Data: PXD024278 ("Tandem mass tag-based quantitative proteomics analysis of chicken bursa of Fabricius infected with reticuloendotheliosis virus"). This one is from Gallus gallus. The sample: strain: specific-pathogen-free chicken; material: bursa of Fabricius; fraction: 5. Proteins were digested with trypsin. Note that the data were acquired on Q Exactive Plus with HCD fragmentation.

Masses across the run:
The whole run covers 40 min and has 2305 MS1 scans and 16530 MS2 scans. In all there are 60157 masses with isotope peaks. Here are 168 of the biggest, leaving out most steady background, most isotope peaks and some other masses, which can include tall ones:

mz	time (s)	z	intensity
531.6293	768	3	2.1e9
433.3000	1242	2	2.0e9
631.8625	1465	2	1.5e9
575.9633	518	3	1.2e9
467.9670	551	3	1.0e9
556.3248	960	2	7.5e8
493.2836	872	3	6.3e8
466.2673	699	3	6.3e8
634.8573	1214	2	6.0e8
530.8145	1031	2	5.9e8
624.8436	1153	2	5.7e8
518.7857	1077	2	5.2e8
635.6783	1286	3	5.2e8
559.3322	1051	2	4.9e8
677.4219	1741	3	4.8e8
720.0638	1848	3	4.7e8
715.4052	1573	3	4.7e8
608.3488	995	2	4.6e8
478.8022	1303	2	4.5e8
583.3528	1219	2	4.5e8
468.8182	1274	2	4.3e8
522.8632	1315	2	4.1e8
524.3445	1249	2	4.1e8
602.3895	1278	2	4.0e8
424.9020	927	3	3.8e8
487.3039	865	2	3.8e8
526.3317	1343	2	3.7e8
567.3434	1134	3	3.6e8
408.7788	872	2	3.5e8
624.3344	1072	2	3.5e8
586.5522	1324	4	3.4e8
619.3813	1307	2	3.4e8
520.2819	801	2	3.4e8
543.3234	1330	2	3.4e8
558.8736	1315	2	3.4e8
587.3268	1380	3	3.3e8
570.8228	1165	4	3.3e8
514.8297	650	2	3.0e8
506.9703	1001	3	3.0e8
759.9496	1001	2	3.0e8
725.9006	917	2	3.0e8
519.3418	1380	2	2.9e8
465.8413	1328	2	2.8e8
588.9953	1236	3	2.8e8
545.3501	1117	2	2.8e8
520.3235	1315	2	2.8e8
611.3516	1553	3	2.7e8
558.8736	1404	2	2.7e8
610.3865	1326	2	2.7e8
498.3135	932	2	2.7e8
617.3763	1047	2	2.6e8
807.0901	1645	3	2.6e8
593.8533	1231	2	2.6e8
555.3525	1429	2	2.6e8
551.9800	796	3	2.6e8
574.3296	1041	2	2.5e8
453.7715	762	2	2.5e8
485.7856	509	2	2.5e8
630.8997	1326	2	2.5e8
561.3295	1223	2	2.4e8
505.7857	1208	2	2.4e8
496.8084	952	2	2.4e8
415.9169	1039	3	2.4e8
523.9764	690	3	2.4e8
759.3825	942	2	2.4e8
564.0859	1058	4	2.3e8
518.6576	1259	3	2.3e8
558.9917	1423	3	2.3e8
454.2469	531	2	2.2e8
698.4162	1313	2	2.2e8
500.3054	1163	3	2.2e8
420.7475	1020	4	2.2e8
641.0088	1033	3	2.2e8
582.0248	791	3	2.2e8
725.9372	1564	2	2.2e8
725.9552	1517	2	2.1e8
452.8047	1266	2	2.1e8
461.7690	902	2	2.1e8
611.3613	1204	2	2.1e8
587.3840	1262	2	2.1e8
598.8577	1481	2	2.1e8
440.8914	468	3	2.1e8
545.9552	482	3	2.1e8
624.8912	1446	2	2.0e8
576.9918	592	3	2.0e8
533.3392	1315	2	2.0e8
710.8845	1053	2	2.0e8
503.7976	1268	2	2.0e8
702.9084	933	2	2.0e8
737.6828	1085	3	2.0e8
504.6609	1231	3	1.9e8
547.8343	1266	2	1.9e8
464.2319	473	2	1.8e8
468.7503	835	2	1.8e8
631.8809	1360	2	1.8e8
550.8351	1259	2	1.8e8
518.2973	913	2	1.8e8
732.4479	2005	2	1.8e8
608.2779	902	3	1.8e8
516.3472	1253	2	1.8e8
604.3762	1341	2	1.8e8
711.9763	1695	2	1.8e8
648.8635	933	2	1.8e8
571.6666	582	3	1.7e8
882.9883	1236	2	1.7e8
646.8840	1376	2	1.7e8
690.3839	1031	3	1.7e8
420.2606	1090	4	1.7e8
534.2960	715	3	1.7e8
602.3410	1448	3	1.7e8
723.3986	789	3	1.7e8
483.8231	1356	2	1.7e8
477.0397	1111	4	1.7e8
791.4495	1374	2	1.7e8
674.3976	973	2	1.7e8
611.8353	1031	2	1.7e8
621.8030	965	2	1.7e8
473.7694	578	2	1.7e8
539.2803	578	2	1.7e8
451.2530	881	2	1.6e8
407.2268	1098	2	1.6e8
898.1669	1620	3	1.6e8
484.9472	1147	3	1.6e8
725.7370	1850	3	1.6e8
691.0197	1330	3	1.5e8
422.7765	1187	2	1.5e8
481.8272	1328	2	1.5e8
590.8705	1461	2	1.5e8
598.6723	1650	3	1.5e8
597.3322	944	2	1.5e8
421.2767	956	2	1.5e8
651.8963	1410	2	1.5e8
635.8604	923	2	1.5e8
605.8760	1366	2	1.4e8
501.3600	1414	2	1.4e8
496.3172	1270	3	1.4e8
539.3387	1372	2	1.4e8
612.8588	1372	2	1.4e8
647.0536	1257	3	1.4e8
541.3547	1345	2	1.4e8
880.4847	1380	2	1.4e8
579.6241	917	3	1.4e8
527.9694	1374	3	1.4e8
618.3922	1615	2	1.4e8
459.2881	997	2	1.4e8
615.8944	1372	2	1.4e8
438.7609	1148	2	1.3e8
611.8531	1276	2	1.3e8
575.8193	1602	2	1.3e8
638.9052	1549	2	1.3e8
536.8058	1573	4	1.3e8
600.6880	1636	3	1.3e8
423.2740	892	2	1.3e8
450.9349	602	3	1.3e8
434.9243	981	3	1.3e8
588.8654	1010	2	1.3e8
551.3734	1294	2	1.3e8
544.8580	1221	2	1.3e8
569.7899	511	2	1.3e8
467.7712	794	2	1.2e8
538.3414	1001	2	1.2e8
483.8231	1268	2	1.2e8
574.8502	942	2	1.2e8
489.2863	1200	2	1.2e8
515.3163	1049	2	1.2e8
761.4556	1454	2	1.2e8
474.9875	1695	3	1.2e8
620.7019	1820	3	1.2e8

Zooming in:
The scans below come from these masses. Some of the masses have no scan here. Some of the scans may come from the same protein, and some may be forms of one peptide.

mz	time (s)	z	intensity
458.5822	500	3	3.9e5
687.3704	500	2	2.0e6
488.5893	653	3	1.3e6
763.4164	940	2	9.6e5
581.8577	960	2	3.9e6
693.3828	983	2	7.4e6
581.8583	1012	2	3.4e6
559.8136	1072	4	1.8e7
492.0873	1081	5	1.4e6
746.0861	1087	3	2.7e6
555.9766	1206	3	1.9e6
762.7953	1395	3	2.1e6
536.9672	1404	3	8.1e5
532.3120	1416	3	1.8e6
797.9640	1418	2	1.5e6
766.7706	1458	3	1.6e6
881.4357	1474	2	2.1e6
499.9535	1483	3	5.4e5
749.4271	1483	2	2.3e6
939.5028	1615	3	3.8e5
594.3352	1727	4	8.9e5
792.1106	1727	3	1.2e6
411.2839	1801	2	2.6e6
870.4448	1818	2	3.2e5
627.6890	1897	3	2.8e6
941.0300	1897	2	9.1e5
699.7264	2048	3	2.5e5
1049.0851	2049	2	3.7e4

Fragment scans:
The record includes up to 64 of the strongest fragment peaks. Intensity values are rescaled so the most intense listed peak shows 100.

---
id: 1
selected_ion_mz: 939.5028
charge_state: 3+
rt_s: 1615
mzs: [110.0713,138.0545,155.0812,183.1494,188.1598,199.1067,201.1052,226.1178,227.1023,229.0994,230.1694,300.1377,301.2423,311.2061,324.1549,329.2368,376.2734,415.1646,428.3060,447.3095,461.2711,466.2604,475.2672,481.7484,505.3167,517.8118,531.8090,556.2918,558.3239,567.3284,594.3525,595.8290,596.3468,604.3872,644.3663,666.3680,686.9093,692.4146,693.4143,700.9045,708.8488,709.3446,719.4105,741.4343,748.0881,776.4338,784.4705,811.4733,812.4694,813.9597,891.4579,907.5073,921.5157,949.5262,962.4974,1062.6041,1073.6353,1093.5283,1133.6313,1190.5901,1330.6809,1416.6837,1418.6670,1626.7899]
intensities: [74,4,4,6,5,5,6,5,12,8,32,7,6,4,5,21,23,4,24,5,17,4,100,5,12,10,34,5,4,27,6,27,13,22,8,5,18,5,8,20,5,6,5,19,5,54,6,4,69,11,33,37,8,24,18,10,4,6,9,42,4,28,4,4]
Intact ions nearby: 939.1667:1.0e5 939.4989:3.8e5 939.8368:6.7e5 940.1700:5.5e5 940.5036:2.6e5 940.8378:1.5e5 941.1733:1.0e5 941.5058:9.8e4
Best candidate: (tmt)-VVPSEAHLAGPLPEPMAN(deam)GDVEK(tmt)
Posterior probability: 99%
Competing matches: none
From: Na(+)/H(+) exchange regulatory cofactor NHE-RF1 (NHERF1, Q5ZM14)
Peak assignments: [(110.07, "imm(H)"), (155.08, "int GP"), (199.11, "int PE-CO"), (201.11, "int PM-CO"), (226.12, "int AGP"), (227.10, "int PE"), (229.10, "int PM"), (230.17, "tag ion"), (300.14, "int PMA"), (301.24, "a1"), (324.15, "int PEP"), (329.24, "b1"), (376.27, "y1"), (415.16, "int PMAN(deam)"), (428.31, "b2"), (466.26, "b7-H2O++"), (475.27, "b7++"), (481.75, "y7++"), (505.32, "y2"), (531.81, "b8++"), (558.32, "b9-H2O++"), (567.33, "b9++"), (604.39, "y3"), (644.37, "b11++"), (700.90, "b12++"), (708.85, "y11++"), (709.34, "y11++ isotope"), (719.41, "y4"), (741.43, "b5"), (776.43, "y5"), (784.47, "a6"), (812.47, "b6"), (813.96, "b14++"), (891.46, "y6"), (949.53, "b7"), (962.50, "y7"), (1062.60, "b8"), (1093.53, "y8"), (1190.59, "y9"), (1416.68, "y11")]

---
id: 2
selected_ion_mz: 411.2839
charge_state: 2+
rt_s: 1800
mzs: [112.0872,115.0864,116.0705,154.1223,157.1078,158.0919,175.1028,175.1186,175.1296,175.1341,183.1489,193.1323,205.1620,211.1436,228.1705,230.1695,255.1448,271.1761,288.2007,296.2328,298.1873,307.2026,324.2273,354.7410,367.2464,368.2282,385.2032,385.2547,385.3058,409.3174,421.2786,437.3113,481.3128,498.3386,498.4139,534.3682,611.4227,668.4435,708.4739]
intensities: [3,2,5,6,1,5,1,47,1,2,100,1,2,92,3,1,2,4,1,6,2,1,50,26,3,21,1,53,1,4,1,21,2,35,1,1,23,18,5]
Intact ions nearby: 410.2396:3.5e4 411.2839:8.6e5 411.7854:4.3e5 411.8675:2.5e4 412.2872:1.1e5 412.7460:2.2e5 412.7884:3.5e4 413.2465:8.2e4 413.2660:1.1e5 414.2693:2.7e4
Best candidate: no reliable match

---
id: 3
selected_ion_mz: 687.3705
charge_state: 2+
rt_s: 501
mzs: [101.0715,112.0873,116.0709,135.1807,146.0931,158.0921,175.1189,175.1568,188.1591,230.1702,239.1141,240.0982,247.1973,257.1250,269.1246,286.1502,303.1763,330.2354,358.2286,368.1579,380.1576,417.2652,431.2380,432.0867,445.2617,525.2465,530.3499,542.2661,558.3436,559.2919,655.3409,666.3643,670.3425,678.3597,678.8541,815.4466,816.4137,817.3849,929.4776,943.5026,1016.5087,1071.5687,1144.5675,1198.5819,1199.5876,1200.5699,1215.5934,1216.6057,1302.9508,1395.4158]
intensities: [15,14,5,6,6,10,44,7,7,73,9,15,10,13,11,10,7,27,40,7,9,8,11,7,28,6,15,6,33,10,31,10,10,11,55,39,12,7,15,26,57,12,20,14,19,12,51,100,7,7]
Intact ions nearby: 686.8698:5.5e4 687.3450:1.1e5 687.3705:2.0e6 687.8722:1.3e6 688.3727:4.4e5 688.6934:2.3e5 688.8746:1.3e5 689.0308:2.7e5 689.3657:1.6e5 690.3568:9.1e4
Best candidate: (tmt)-QSLEQQQQR
Posterior probability: 99%
Competing matches: none
From: Zinc finger protein 609 (ZNF609, A0A8V0ZWE7)
Peak assignments: [(101.07, "imm(Q)"), (112.09, "imm(R-NH3)"), (158.09, "y1-NH3"), (175.12, "y1"), (230.17, "tag ion"), (257.13, "int QQ"), (286.15, "y2-NH3"), (303.18, "y2"), (330.24, "a1"), (358.23, "b1"), (417.27, "a2"), (431.24, "y3"), (445.26, "b2"), (530.35, "a3"), (542.27, "y4-NH3"), (558.34, "b3"), (559.29, "y4"), (678.36, "p-H2O++"), (678.85, "p-NH3++"), (815.45, "b5"), (929.48, "y7"), (943.50, "b6"), (1016.51, "y8"), (1071.57, "b7")]

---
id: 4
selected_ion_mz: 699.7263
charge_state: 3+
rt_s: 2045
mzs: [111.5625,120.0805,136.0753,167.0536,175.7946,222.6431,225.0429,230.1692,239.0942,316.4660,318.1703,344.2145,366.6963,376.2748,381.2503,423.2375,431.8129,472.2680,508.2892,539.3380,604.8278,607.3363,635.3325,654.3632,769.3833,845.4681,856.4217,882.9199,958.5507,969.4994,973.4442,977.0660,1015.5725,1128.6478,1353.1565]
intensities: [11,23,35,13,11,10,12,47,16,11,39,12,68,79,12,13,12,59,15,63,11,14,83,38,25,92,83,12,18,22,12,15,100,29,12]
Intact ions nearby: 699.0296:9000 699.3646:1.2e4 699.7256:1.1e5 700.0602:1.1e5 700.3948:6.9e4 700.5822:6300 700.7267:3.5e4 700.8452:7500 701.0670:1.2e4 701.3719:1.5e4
Best candidate: (tmt)-NQYPILGLLSDDYK(tmt)
Posterior probability: 99%
Competing matches: none
From: POF1B actin binding protein (POF1B, A0A8V0Z5M6)
Peak assignments: [(136.08, "imm(Y)"), (230.17, "tag ion"), (344.21, "b1"), (376.27, "y1"), (381.25, "int PILG"), (472.27, "b2"), (539.34, "y2"), (607.34, "a3"), (635.33, "b3"), (654.36, "y3"), (769.38, "y4"), (845.47, "b5"), (856.42, "y5"), (958.55, "b6"), (969.50, "y6"), (1015.57, "b7"), (1128.65, "b8")]

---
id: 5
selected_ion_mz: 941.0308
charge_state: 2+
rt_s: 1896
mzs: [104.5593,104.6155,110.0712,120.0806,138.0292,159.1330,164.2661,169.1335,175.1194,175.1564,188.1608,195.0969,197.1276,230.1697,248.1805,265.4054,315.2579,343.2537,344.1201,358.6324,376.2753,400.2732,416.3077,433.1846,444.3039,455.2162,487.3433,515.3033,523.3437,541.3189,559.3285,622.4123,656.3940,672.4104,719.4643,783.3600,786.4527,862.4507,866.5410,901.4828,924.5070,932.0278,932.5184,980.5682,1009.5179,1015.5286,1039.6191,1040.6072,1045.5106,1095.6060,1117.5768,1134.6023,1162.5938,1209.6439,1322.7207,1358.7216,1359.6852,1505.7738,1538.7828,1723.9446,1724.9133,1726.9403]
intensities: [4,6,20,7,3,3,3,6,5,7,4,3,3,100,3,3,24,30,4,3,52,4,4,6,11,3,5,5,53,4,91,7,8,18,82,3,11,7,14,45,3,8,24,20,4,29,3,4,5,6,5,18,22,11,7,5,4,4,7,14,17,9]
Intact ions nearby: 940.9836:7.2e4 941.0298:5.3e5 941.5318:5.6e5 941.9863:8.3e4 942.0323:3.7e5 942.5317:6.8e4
Best candidate: (tmt)-LTDINDNFPVFK(tmt)
Posterior probability: 99%
Competing matches: none
From: Cadherin-5 (CDH5, Q8AYD0)
Peak assignments: [(120.08, "imm(F)"), (169.13, "int PV-CO"), (197.13, "int PV"), (230.17, "tag ion"), (315.26, "a1"), (343.25, "b1"), (344.12, "int NDN"), (376.28, "y1"), (416.31, "a2"), (444.30, "b2"), (523.34, "y2"), (541.32, "b3-H2O"), (559.33, "b3"), (622.41, "y3"), (672.41, "b4"), (719.46, "y4"), (786.45, "b5"), (866.54, "y5"), (901.48, "b6"), (932.03, "p-H2O++"), (932.52, "p-NH3++"), (980.57, "y6"), (1015.53, "b7"), (1095.61, "y7"), (1134.60, "a8"), (1162.59, "b8"), (1209.64, "y8"), (1322.72, "y9"), (1358.72, "b10"), (1505.77, "b11"), (1538.78, "y11")]

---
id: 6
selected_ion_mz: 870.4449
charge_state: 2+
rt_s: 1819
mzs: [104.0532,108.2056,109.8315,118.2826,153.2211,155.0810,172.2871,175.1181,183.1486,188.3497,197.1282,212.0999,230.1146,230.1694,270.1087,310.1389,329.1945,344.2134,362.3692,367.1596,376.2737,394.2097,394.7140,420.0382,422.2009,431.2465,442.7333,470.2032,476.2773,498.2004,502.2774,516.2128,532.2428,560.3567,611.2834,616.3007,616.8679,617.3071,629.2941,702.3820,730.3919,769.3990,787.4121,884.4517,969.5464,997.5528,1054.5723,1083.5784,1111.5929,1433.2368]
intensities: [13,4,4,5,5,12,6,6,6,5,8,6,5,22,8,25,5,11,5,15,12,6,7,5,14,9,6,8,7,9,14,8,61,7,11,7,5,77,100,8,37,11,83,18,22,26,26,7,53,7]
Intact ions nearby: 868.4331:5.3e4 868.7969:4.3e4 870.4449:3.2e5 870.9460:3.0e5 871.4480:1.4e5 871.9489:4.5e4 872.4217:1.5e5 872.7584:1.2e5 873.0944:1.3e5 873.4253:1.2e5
Best candidate: unidentified

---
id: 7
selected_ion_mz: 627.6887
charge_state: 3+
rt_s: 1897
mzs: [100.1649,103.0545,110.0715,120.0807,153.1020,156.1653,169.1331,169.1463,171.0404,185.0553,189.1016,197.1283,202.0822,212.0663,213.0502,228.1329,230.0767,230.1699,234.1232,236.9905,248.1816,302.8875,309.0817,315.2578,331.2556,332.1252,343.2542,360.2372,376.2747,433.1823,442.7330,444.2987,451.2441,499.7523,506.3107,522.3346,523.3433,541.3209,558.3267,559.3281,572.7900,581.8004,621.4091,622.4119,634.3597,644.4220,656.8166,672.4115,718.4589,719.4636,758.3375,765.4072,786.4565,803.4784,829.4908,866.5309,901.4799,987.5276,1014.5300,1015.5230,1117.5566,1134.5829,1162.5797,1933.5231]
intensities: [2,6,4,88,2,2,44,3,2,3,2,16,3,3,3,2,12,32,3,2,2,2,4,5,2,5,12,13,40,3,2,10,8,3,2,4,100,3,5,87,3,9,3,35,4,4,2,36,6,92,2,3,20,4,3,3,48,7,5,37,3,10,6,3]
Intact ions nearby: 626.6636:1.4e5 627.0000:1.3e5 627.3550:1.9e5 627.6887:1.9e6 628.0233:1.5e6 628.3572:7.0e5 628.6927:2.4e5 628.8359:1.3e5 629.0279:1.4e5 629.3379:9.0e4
The same neutral mass as scan 5, at another charge and at about the same time. Recurring here: scan 5's b5, b6, b7, y1, y2, y3, y4 and y5.
Best candidate: (tmt)-LTDINDNFPVFK(tmt)
Posterior probability: 99%
Competing matches: none
From: Cadherin-5 (CDH5, Q8AYD0)
Peak assignments: [(120.08, "imm(F)"), (169.13, "int PV-CO"), (197.13, "int PV"), (202.08, "int ND-CO"), (228.13, "int IN"), (230.08, "int ND"), (230.17, "tag ion"), (315.26, "a1"), (343.25, "b1"), (360.24, "y4++"), (376.27, "y1"), (444.30, "b2"), (523.34, "y2"), (541.32, "b3-H2O"), (559.33, "b3"), (622.41, "y3"), (672.41, "b4"), (719.46, "y4"), (786.46, "b5"), (866.53, "y5"), (901.48, "b6"), (987.53, "a7"), (1015.52, "b7")]

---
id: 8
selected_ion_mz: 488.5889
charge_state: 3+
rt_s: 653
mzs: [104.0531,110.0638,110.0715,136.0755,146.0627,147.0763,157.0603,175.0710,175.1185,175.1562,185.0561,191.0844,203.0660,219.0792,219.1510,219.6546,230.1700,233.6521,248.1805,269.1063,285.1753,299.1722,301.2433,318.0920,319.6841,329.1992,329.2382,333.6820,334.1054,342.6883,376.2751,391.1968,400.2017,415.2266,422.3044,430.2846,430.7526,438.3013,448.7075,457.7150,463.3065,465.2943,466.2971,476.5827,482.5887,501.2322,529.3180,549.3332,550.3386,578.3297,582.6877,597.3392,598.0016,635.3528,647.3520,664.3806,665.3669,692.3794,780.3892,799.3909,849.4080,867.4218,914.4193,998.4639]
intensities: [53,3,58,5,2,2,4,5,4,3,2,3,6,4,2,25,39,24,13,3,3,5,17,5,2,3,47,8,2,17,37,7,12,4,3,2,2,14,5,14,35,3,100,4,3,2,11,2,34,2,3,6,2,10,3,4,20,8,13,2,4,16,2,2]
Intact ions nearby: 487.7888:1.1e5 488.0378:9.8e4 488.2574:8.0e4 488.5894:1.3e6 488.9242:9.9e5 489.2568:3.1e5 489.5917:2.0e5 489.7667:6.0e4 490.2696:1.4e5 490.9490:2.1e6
Best candidate: (tmt)-VHMSDDSSK(tmt)
Posterior probability: 99%
Competing matches: none
From: Ras association (RalGDS/AF-6) and pleckstrin homology domains 1 (RAPH1, A0A8V0ZLF0)
Peak assignments: [(104.05, "imm(M)"), (110.07, "imm(H)"), (147.08, "int SS-CO"), (157.06, "int SS-H2O"), (175.07, "int SS"), (185.06, "int SD-H2O"), (191.08, "int MS-CO"), (203.07, "int SD"), (219.08, "int MS"), (230.17, "tag ion"), (233.65, "b2++"), (269.11, "int HM"), (299.17, "b3++"), (301.24, "a1"), (318.09, "int SDD"), (329.24, "b1"), (333.68, "b4-H2O++"), (334.11, "int MSD"), (342.69, "b4++"), (376.28, "y1"), (391.20, "b5-H2O++"), (400.20, "b5++"), (438.30, "a2"), (448.71, "b6-H2O++"), (457.72, "b6++"), (463.31, "y2"), (466.30, "b2"), (482.59, "p-H2O+++"), (501.23, "b7++"), (550.34, "y3"), (597.34, "b3"), (647.35, "y4-H2O"), (665.37, "y4"), (780.39, "y5"), (799.39, "b5"), (849.41, "y6-H2O"), (867.42, "y6"), (914.42, "b6"), (998.46, "y7")]

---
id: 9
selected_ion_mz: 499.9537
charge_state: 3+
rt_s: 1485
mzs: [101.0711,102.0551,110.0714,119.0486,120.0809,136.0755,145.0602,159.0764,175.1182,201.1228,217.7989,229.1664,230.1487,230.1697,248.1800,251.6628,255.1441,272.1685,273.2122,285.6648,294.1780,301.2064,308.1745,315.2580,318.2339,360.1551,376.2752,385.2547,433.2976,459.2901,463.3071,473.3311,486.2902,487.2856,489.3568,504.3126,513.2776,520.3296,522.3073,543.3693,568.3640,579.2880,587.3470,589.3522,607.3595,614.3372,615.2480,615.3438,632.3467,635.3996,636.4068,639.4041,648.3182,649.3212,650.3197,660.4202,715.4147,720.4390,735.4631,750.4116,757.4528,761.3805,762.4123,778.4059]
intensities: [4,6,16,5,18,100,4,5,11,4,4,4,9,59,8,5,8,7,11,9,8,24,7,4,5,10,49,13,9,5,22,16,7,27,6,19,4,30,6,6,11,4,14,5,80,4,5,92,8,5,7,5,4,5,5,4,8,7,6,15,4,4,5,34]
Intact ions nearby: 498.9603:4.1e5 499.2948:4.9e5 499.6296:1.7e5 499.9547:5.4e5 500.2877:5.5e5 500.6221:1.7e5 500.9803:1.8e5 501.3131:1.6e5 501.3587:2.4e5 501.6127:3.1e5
Best candidate: (tmt)-AWQYLSGSK(tmt)
Posterior probability: 99%
Competing matches: none
From: TBC1 domain family member 10A (TBC1D10A, A0A8V0X4R4)
Peak assignments: [(101.07, "imm(Q)"), (136.08, "imm(Y)"), (145.06, "int SG"), (201.12, "int LS"), (230.17, "tag ion"), (251.66, "y3-H2O++"), (273.21, "a1"), (301.21, "b1"), (376.28, "y1"), (459.29, "a2"), (463.31, "y2"), (487.29, "b2"), (520.33, "y3"), (587.35, "a3"), (589.35, "y4-H2O"), (607.36, "y4"), (615.34, "b3"), (720.44, "y5"), (750.41, "a4"), (761.38, "b4-NH3"), (778.41, "b4")]

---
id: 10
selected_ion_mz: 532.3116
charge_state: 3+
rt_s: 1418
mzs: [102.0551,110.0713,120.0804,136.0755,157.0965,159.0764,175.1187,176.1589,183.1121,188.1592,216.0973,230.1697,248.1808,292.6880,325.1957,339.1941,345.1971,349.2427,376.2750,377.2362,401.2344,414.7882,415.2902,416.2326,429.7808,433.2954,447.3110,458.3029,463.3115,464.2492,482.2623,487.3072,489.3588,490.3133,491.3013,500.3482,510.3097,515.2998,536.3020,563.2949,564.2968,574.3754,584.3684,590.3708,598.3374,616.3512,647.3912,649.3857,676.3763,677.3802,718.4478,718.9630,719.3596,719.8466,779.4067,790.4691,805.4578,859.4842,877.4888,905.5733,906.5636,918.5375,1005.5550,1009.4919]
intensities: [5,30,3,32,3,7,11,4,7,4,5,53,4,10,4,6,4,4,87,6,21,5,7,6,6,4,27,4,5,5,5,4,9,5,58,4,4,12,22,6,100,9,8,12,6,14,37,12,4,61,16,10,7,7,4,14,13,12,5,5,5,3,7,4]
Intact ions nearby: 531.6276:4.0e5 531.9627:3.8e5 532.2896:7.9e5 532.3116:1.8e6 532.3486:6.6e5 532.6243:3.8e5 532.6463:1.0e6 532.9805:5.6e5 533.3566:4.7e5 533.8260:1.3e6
Best candidate: (tmt)-GNYILSAGVDK(tmt)
Posterior probability: 99%
Competing matches: none
From: a variant or close relative of Transducin beta like 1X receptor 1 (TBL1XR1, A0A8V0Z5V6)
Peak assignments: [(136.08, "imm(Y)"), (157.10, "int GV"), (159.08, "int SA"), (216.10, "int SAG"), (230.17, "tag ion"), (376.28, "y1"), (401.23, "b2"), (491.30, "y2"), (536.30, "a3"), (564.30, "b3"), (590.37, "y3"), (647.39, "y4"), (649.39, "a4"), (677.38, "b4"), (790.47, "b5"), (805.46, "y6"), (859.48, "b6-H2O"), (877.49, "b6"), (918.54, "y7"), (1005.56, "b8")]

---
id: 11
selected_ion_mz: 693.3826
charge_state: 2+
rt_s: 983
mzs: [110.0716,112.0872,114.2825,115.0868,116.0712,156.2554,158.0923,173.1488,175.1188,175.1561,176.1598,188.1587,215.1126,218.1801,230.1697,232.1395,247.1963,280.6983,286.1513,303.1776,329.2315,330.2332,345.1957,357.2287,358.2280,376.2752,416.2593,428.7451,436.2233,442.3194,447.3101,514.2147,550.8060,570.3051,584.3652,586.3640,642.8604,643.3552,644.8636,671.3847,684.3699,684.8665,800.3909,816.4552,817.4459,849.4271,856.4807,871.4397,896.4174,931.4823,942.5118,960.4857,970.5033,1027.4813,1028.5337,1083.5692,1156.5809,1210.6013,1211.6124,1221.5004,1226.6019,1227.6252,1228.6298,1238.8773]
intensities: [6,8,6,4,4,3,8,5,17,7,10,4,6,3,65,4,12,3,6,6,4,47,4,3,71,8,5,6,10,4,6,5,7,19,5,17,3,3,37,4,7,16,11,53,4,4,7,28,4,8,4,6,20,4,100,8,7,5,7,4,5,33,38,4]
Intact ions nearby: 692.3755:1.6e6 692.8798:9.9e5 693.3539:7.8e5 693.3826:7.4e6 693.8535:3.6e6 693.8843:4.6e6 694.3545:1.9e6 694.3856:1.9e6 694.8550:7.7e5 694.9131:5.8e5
Best candidate: (tmt)-QPDTEAVLAGR
Posterior probability: 99%
Competing matches: none
From: Methylosome subunit pICln (CLNS1A, A0A8V0X4F1)
Peak assignments: [(112.09, "imm(R-NH3)"), (158.09, "y1-NH3"), (175.12, "y1"), (215.11, "y2-NH3"), (230.17, "tag ion"), (232.14, "y2"), (286.15, "y3-NH3"), (303.18, "y3"), (330.23, "a1"), (358.23, "b1"), (416.26, "y4"), (514.21, "int PDTEA"), (570.31, "b3"), (586.36, "y6"), (684.37, "p-H2O++"), (684.87, "p-NH3++"), (800.39, "b5"), (816.46, "y8"), (871.44, "b6"), (931.48, "y9"), (942.51, "a7"), (970.50, "b7"), (1028.53, "y10"), (1083.57, "b8")]

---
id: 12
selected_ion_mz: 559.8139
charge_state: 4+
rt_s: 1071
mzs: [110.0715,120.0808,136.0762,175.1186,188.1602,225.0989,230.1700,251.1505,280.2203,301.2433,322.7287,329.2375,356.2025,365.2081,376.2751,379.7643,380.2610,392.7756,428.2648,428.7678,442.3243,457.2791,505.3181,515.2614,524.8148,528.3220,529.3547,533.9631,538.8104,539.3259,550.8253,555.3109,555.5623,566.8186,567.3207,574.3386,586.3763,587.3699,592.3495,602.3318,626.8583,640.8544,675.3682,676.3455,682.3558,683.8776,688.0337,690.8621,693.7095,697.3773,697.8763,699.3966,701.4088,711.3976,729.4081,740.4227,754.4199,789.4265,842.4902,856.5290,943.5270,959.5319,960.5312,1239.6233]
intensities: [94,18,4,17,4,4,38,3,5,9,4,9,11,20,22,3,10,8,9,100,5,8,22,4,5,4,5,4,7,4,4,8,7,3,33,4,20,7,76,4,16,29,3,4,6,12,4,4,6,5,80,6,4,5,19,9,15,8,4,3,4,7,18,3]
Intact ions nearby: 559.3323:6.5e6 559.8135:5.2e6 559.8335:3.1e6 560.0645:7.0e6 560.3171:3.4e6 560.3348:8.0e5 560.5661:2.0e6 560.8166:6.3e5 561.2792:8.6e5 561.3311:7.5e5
Best candidate: (tmt)-K(tmt)GPN(deam)GYGFNLHSEK(tmt)
Posterior probability: 98%
Competing matches: none
From: Na(+)/H(+) exchange regulatory cofactor NHE-RF1 (NHERF1, Q5ZM14)
Peak assignments: [(110.07, "imm(H)"), (120.08, "imm(F)"), (136.08, "imm(Y)"), (225.10, "int HS"), (230.17, "tag ion"), (251.15, "int LH"), (322.73, "b2++"), (356.20, "y4-H2O++"), (365.21, "y4++"), (376.28, "y1"), (428.77, "b4++"), (457.28, "b5++"), (505.32, "y2"), (538.81, "b6++"), (555.31, "p-H2O++++"), (555.56, "p-NH3++++"), (567.32, "b7++"), (574.34, "y3-H2O"), (592.35, "y3"), (640.85, "b8++"), (690.86, "y10++"), (697.88, "b9++"), (711.40, "y4-H2O"), (729.41, "y4"), (754.42, "b10++"), (842.49, "y5"), (856.53, "b4")]

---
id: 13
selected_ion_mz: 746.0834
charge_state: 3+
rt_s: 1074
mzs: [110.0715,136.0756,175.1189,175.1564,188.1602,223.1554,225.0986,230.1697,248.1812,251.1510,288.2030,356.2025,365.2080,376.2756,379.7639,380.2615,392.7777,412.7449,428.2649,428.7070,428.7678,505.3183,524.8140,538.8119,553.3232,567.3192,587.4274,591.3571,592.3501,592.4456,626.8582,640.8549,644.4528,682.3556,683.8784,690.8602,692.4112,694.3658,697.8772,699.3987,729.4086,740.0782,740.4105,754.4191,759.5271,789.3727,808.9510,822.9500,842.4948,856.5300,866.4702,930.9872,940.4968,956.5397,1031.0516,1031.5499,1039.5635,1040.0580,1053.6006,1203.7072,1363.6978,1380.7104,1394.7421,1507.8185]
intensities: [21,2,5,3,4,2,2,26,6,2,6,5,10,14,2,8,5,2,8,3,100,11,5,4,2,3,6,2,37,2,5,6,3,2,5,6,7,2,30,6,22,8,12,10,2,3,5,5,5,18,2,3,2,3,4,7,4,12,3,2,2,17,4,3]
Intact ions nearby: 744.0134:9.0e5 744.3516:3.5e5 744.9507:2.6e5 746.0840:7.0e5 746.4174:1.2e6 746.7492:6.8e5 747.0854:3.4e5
Same neutral mass as scan 12, in a different charge state and at about the same time. Shared peaks include scan 12's b10++, y1, y2, y3, y4, y4++, y5 and y10++.
Best candidate: (tmt)-K(tmt)GPN(deam)GYGFNLHSEK(tmt)
Posterior probability: 99%
Competing matches: none
From: Na(+)/H(+) exchange regulatory cofactor NHE-RF1 (NHERF1, Q5ZM14)
Peak assignments: [(110.07, "imm(H)"), (136.08, "imm(Y)"), (223.16, "int LH-CO"), (225.10, "int HS"), (230.17, "tag ion"), (251.15, "int LH"), (356.20, "y4-H2O++"), (365.21, "y4++"), (376.28, "y1"), (412.74, "y5-H2O++"), (428.77, "b4++"), (505.32, "y2"), (538.81, "b6++"), (567.32, "b7++"), (587.43, "b1"), (592.35, "y3"), (640.85, "b8++"), (644.45, "b2"), (690.86, "y10++"), (697.88, "b9++"), (729.41, "y4"), (740.08, "p-H2O+++"), (740.41, "p-NH3+++"), (754.42, "b10++"), (822.95, "b11++"), (842.49, "y5"), (856.53, "b4"), (866.47, "b12++"), (930.99, "b13++"), (956.54, "y6"), (1380.71, "y10"), (1394.74, "b9"), (1507.82, "b10")]

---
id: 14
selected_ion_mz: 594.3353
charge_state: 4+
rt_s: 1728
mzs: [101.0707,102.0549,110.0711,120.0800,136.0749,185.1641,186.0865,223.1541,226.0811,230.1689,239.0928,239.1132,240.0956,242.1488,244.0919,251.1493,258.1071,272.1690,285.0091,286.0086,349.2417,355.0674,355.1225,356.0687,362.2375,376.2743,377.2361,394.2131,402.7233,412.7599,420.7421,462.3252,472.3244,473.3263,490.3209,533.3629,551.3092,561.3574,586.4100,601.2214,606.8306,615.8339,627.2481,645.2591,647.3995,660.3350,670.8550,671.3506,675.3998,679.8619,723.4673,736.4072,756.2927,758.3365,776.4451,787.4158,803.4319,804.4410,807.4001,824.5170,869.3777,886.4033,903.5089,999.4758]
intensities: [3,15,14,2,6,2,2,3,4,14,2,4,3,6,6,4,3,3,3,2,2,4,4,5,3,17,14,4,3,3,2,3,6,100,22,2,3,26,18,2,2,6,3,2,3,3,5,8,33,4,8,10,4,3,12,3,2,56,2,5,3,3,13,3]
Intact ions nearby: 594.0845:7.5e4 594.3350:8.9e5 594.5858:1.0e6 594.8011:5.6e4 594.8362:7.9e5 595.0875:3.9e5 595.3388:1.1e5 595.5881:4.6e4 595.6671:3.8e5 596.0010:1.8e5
Best candidate: (tmt)-FLANEVLQENYTHLPK(tmt)
Posterior probability: 99%
Competing matches: none
From: Wee1-like protein kinase (WEE1, R4GJW5)
Peak assignments: [(101.07, "imm(Q)"), (102.05, "imm(E)"), (110.07, "imm(H)"), (120.08, "imm(F)"), (136.07, "imm(Y)"), (186.09, "int AN"), (223.15, "int HL-CO"), (226.08, "int NE-H2O"), (230.17, "tag ion"), (239.11, "int TH"), (240.10, "int QE-H2O"), (242.15, "int LQ"), (244.09, "int NE"), (251.15, "int HL"), (258.11, "int QE"), (349.24, "a1"), (362.24, "y4++"), (376.27, "y1"), (377.24, "b1"), (412.76, "y5++"), (462.33, "a2"), (473.33, "y2"), (490.32, "b2"), (533.36, "a3"), (551.31, "y7++"), (561.36, "b3"), (586.41, "y3"), (606.83, "y8-H2O++"), (615.83, "y8++"), (670.86, "y9-H2O++"), (671.35, "y9-NH3++"), (675.40, "b4"), (679.86, "y9++"), (723.47, "y4"), (736.41, "y10++"), (776.45, "a5"), (787.42, "b5-NH3"), (804.44, "b5"), (824.52, "y5"), (903.51, "b6")]

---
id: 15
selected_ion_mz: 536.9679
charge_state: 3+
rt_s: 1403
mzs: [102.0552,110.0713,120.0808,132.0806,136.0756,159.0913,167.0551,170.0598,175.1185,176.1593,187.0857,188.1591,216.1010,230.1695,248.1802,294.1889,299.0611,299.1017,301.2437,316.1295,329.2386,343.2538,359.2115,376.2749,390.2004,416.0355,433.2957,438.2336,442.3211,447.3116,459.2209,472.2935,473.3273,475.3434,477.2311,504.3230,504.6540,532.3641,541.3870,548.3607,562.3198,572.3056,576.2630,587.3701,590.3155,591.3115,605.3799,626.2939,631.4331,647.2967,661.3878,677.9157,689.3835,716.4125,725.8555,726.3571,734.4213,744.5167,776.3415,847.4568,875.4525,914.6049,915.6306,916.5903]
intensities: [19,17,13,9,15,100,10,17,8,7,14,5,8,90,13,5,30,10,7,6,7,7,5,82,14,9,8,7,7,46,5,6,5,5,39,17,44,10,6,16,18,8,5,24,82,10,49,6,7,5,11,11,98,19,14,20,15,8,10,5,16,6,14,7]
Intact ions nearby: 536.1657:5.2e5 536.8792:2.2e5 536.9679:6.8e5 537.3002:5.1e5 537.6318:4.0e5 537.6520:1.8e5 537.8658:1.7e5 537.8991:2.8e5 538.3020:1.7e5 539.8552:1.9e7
Best candidate: (tmt)-C(cam)SLVWEGTAK(tmt)
Posterior probability: 99%
Competing matches: none
From: U4/U6 small nuclear ribonucleoprotein Prp3 (PRPF3, A0A8V1AJK4)
Peak assignments: [(102.06, "imm(E)"), (159.09, "imm(W)"), (230.17, "tag ion"), (294.19, "y4-H2O++"), (316.13, "int WE"), (376.27, "y1"), (390.20, "b1"), (447.31, "y2"), (459.22, "b2-H2O"), (477.23, "b2"), (548.36, "y3"), (562.32, "a3"), (572.31, "b3-H2O"), (587.37, "y4-H2O"), (590.32, "b3"), (605.38, "y4"), (661.39, "a4"), (689.38, "b4"), (716.41, "y5-H2O"), (734.42, "y5")]

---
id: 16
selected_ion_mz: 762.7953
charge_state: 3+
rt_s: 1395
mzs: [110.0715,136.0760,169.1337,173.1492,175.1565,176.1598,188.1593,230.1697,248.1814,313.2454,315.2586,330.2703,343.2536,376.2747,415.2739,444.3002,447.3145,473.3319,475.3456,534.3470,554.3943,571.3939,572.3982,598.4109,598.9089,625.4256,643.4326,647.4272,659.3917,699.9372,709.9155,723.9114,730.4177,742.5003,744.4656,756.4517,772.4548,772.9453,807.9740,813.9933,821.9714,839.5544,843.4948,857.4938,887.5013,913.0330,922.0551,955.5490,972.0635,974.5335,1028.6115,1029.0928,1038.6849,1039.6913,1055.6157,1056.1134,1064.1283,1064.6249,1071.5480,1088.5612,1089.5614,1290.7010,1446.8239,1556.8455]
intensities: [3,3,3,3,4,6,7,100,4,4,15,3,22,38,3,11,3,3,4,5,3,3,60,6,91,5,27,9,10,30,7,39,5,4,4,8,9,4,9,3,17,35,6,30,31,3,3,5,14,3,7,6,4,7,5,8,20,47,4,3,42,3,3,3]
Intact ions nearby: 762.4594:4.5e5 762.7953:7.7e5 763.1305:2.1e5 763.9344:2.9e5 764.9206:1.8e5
Best candidate: (tmt)-LTQSLDSDK(tmt)PVAPVK(tmt) picked at isotope +1
Posterior probability: 99%
Competing matches: none
From: Ras association (RalGDS/AF-6) and pleckstrin homology domains 1 (RAPH1, A0A8V0ZLF0)
Peak assignments: [(230.17, "tag ion"), (315.26, "a1"), (343.25, "b1"), (376.27, "y1"), (444.30, "b2"), (475.35, "y2"), (572.40, "y3"), (598.91, "y7++"), (625.43, "y4-H2O"), (643.43, "y4"), (659.39, "b4"), (699.94, "y9++"), (723.91, "b9++"), (742.50, "y5"), (756.45, "p-H2O+++"), (813.99, "y11++"), (821.97, "b11++"), (839.55, "y6"), (857.49, "b12++"), (887.50, "b6"), (913.03, "y13-NH3++"), (955.55, "b14++"), (972.06, "y14++"), (974.53, "b7"), (1071.55, "b8-H2O"), (1089.56, "b8"), (1446.82, "b9")]

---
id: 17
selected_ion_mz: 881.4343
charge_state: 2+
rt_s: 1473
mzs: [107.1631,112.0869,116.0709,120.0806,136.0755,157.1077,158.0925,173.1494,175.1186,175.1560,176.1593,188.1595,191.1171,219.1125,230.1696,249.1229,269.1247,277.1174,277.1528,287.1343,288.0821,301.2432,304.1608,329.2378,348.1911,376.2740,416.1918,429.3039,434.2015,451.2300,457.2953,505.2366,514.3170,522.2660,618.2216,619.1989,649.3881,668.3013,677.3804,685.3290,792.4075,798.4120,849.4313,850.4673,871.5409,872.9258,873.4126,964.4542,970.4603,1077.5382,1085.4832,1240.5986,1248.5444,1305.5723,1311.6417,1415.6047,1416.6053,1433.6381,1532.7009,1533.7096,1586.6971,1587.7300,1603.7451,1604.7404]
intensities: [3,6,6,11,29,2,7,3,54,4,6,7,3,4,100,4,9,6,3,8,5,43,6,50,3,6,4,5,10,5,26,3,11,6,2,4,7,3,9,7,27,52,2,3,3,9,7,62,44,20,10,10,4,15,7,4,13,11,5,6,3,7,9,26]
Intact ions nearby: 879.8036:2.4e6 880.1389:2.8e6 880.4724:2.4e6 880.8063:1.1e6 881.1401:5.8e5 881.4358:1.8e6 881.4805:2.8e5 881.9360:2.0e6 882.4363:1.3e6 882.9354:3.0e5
Best candidate: (tmt)-VQGYDGDIYAFER
Posterior probability: 99%
Competing matches: none
From: Cadherin-5 (CDH5, Q8AYD0)
Peak assignments: [(112.09, "imm(R-NH3)"), (120.08, "imm(F)"), (136.08, "imm(Y)"), (157.11, "y1-H2O"), (158.09, "y1-NH3"), (175.12, "y1"), (191.12, "int AF-CO"), (219.11, "int AF"), (230.17, "tag ion"), (249.12, "int FE-CO"), (277.12, "int FE"), (277.15, "int IY"), (287.13, "y2-NH3"), (288.08, "int DGD"), (301.24, "a1"), (304.16, "y2"), (329.24, "b1"), (348.19, "int IYA"), (429.30, "a2"), (434.20, "y3-NH3"), (451.23, "y3"), (457.30, "b2"), (505.24, "y4-NH3"), (514.32, "b3"), (522.27, "y4"), (649.39, "a4"), (668.30, "y5-NH3"), (677.38, "b4"), (685.33, "y5"), (792.41, "b5"), (798.41, "y6"), (849.43, "b6"), (872.93, "p-NH3++"), (964.45, "b7"), (970.46, "y8"), (1077.54, "b8"), (1085.48, "y9"), (1240.60, "b9"), (1248.54, "y10"), (1305.57, "y11"), (1311.64, "b10"), (1416.61, "y12-NH3"), (1433.64, "y12")]

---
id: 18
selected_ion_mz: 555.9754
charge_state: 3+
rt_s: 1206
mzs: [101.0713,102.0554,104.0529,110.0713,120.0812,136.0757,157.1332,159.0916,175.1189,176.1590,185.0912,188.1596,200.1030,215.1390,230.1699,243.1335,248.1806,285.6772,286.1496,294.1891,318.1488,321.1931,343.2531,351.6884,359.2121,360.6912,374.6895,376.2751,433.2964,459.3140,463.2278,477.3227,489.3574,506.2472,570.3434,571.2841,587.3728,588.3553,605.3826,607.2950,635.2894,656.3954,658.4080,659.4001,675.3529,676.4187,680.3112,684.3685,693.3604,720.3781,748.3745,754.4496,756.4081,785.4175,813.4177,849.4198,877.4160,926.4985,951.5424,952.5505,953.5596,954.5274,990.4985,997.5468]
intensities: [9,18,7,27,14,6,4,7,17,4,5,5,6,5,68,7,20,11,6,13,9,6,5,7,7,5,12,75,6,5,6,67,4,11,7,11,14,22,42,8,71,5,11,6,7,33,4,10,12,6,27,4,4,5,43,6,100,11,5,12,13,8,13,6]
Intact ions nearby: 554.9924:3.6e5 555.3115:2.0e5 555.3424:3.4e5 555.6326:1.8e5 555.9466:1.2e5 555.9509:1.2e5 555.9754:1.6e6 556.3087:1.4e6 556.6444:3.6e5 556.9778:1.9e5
Best candidate: (tmt)-EM(ox)ELELAQTK(tmt)
Posterior probability: 99%
Competing matches: none
From: Rab GTPase-activating protein 1 (RABGAP1, F1P0U3)
Peak assignments: [(101.07, "imm(Q)"), (102.06, "imm(E)"), (104.05, "imm(M)"), (200.10, "int AQ"), (215.14, "int EL-CO"), (230.17, "tag ion"), (243.13, "int EL"), (294.19, "y3-H2O++"), (359.21, "b1"), (376.28, "y1"), (459.31, "y2-H2O"), (477.32, "y2"), (506.25, "b2"), (587.37, "y3-H2O"), (588.36, "y3-NH3"), (605.38, "y3"), (607.30, "a3"), (635.29, "b3"), (658.41, "y4-H2O"), (676.42, "y4"), (720.38, "a4"), (748.37, "b4"), (813.42, "b5-CH4SO"), (849.42, "a5"), (877.42, "b5"), (926.50, "b6-CH4SO"), (990.50, "b6")]

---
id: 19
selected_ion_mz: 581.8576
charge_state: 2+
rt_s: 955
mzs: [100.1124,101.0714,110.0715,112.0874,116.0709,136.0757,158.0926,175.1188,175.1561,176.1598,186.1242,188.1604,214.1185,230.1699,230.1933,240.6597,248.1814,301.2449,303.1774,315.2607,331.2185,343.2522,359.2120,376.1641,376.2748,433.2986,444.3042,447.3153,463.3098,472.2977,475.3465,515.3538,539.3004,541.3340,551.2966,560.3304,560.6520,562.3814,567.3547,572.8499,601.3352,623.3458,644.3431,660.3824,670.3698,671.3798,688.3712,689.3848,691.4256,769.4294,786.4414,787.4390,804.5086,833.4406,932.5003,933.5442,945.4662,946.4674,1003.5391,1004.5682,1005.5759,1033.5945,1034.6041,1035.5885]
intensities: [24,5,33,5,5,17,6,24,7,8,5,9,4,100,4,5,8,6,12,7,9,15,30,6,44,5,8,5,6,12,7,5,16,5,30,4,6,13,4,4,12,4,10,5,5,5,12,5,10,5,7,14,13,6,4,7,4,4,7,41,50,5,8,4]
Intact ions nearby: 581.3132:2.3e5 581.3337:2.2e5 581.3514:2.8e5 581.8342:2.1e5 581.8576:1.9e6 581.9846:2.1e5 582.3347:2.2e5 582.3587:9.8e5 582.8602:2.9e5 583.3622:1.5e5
Best candidate: none found

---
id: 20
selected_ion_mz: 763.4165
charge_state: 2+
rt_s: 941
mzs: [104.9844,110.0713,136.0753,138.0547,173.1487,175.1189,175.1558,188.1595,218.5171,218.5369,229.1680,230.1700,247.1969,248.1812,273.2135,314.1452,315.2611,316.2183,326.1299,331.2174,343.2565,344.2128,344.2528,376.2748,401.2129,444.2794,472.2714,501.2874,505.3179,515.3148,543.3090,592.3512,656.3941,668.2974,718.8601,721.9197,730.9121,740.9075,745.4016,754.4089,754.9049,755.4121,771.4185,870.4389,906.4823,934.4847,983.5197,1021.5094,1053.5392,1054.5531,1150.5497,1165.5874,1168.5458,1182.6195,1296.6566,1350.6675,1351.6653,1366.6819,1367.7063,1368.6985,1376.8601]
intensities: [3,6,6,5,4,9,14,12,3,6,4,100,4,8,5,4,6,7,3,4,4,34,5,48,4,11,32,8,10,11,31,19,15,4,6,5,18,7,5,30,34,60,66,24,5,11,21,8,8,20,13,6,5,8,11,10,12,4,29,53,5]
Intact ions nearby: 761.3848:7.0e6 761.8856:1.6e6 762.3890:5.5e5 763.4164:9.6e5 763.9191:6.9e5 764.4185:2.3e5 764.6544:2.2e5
Best candidate: (tmt)-NQALDYSEK(tmt)
Posterior probability: 99%
Competing matches: none
From: FYVE and coiled-coil domain-containing protein 1 (FYCO1, A0A8V0Z2G0)
Peak assignments: [(136.08, "imm(Y)"), (230.17, "tag ion"), (316.22, "a1"), (344.21, "b1"), (376.27, "y1"), (444.28, "a2"), (472.27, "b2"), (505.32, "y2"), (515.31, "a3"), (543.31, "b3"), (592.35, "y3"), (656.39, "b4"), (754.41, "p-H2O++"), (754.90, "p-NH3++"), (755.41, "y4"), (771.42, "b5"), (870.44, "y5"), (906.48, "a6"), (934.48, "b6"), (983.52, "y6"), (1021.51, "b7"), (1054.55, "y7"), (1150.55, "b8"), (1165.59, "y8-NH3"), (1182.62, "y8")]

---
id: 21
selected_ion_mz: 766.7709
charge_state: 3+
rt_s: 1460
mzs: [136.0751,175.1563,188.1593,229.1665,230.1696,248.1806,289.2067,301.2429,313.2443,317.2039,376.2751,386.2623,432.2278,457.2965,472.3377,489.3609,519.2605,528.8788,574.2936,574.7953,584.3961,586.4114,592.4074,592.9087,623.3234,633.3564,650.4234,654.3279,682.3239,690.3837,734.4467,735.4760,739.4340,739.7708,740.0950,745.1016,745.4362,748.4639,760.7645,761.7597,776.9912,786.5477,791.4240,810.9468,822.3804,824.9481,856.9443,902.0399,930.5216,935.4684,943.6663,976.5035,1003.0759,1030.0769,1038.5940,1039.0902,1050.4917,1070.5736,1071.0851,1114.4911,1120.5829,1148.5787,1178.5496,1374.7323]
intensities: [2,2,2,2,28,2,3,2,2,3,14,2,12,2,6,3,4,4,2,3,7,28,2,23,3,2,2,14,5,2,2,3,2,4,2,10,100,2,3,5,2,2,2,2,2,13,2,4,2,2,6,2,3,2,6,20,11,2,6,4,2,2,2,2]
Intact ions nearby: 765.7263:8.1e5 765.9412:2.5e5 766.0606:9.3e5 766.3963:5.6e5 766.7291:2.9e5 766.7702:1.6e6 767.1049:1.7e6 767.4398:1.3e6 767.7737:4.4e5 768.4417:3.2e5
Best candidate: (tmt)-SDSYM(ox)GLDQIK(tmt)PLK(tmt)
Posterior probability: 99%
Competing matches: none
From: Translocation protein SEC63 homolog (SEC63, A0A8V0YP44)
Peak assignments: [(136.08, "imm(Y)"), (230.17, "tag ion"), (289.21, "a1"), (317.20, "b1"), (376.28, "y1"), (432.23, "b2"), (472.34, "y4++"), (489.36, "y2"), (519.26, "b3"), (528.88, "y5++"), (584.40, "y6-NH3++"), (586.41, "y3"), (592.91, "y6++"), (650.42, "y7++"), (654.33, "a4"), (682.32, "b4"), (735.48, "y9++"), (745.44, "p-CH4SO+++"), (760.76, "p-H2O+++"), (822.38, "b6-CH4SO"), (856.94, "b11++"), (935.47, "b7-CH4SO"), (943.67, "y4"), (1050.49, "b8-CH4SO"), (1114.49, "b8"), (1178.55, "b9-CH4SO")]

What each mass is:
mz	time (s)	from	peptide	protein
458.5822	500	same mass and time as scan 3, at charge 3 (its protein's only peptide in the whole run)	(tmt)-QSLEQQQQR	ZNF609 (rests on one peptide)
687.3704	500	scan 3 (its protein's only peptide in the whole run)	(tmt)-QSLEQQQQR	ZNF609 (rests on one peptide)
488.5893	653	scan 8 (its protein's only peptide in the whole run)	(tmt)-VHMSDDSSK(tmt)	RAPH1 (rests on one peptide)
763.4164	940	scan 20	(tmt)-NQALDYSEK(tmt)	FYCO1
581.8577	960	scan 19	unknown	-
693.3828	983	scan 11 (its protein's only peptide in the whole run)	(tmt)-QPDTEAVLAGR	CLNS1A (rests on one peptide)
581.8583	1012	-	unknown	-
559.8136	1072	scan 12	(tmt)-K(tmt)GPN(deam)GYGFNLHSEK(tmt)	NHERF1
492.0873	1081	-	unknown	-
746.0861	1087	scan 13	(tmt)-K(tmt)GPN(deam)GYGFNLHSEK(tmt)	NHERF1
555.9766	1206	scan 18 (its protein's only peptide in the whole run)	(tmt)-EM(ox)ELELAQTK(tmt)	RABGAP1 (rests on one peptide)
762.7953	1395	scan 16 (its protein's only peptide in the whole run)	(tmt)-LTQSLDSDK(tmt)PVAPVK(tmt) picked at isotope +1	RAPH1 (rests on one peptide)
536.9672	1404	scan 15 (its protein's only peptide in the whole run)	(tmt)-C(cam)SLVWEGTAK(tmt)	PRPF3 (rests on one peptide)
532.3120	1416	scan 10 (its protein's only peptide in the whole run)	(tmt)-GNYILSAGVDK(tmt)	a variant or close relative of TBL1XR1 (rests on one peptide)
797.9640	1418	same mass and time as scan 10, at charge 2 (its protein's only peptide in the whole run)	(tmt)-GNYILSAGVDK(tmt)	a variant or close relative of TBL1XR1 (rests on one peptide)
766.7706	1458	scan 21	(tmt)-SDSYM(ox)GLDQIK(tmt)PLK(tmt)	SEC63
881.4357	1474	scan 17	(tmt)-VQGYDGDIYAFER	CDH5
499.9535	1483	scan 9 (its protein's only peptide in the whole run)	(tmt)-AWQYLSGSK(tmt)	TBC1D10A (rests on one peptide)
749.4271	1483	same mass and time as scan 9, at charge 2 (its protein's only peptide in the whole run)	(tmt)-AWQYLSGSK(tmt)	TBC1D10A (rests on one peptide)
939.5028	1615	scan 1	(tmt)-VVPSEAHLAGPLPEPMAN(deam)GDVEK(tmt)	NHERF1
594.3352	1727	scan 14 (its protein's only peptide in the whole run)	(tmt)-FLANEVLQENYTHLPK(tmt)	WEE1 (rests on one peptide)
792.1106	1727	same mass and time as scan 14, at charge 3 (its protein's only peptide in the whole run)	(tmt)-FLANEVLQENYTHLPK(tmt)	WEE1 (rests on one peptide)
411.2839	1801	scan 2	unknown	-
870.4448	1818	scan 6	unknown	-
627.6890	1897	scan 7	(tmt)-LTDINDNFPVFK(tmt)	CDH5
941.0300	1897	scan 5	(tmt)-LTDINDNFPVFK(tmt)	CDH5
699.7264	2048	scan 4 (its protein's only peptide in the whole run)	(tmt)-NQYPILGLLSDDYK(tmt)	POF1B (rests on one peptide)
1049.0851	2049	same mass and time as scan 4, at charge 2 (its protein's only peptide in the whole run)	(tmt)-NQYPILGLLSDDYK(tmt)	POF1B (rests on one peptide)

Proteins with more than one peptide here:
- Scans 1, 12 and 13: 2 peptides of Na(+)/H(+) exchange regulatory cofactor NHE-RF1 (NHERF1, Q5ZM14). These scans cover residues 140-153 and 225-247 of its 333 residues.
- Scans 5, 7 and 17: 2 peptides of Cadherin-5 (CDH5, Q8AYD0). These scans cover residues 88-100 and 241-252 of its 773 residues.
- Scans 8 and 16: 2 peptides of Ras association (RalGDS/AF-6) and pleckstrin homology domains 1 (RAPH1, A0A8V0ZLF0). These scans cover residues 38-52 and 304-312 of its 1284 residues.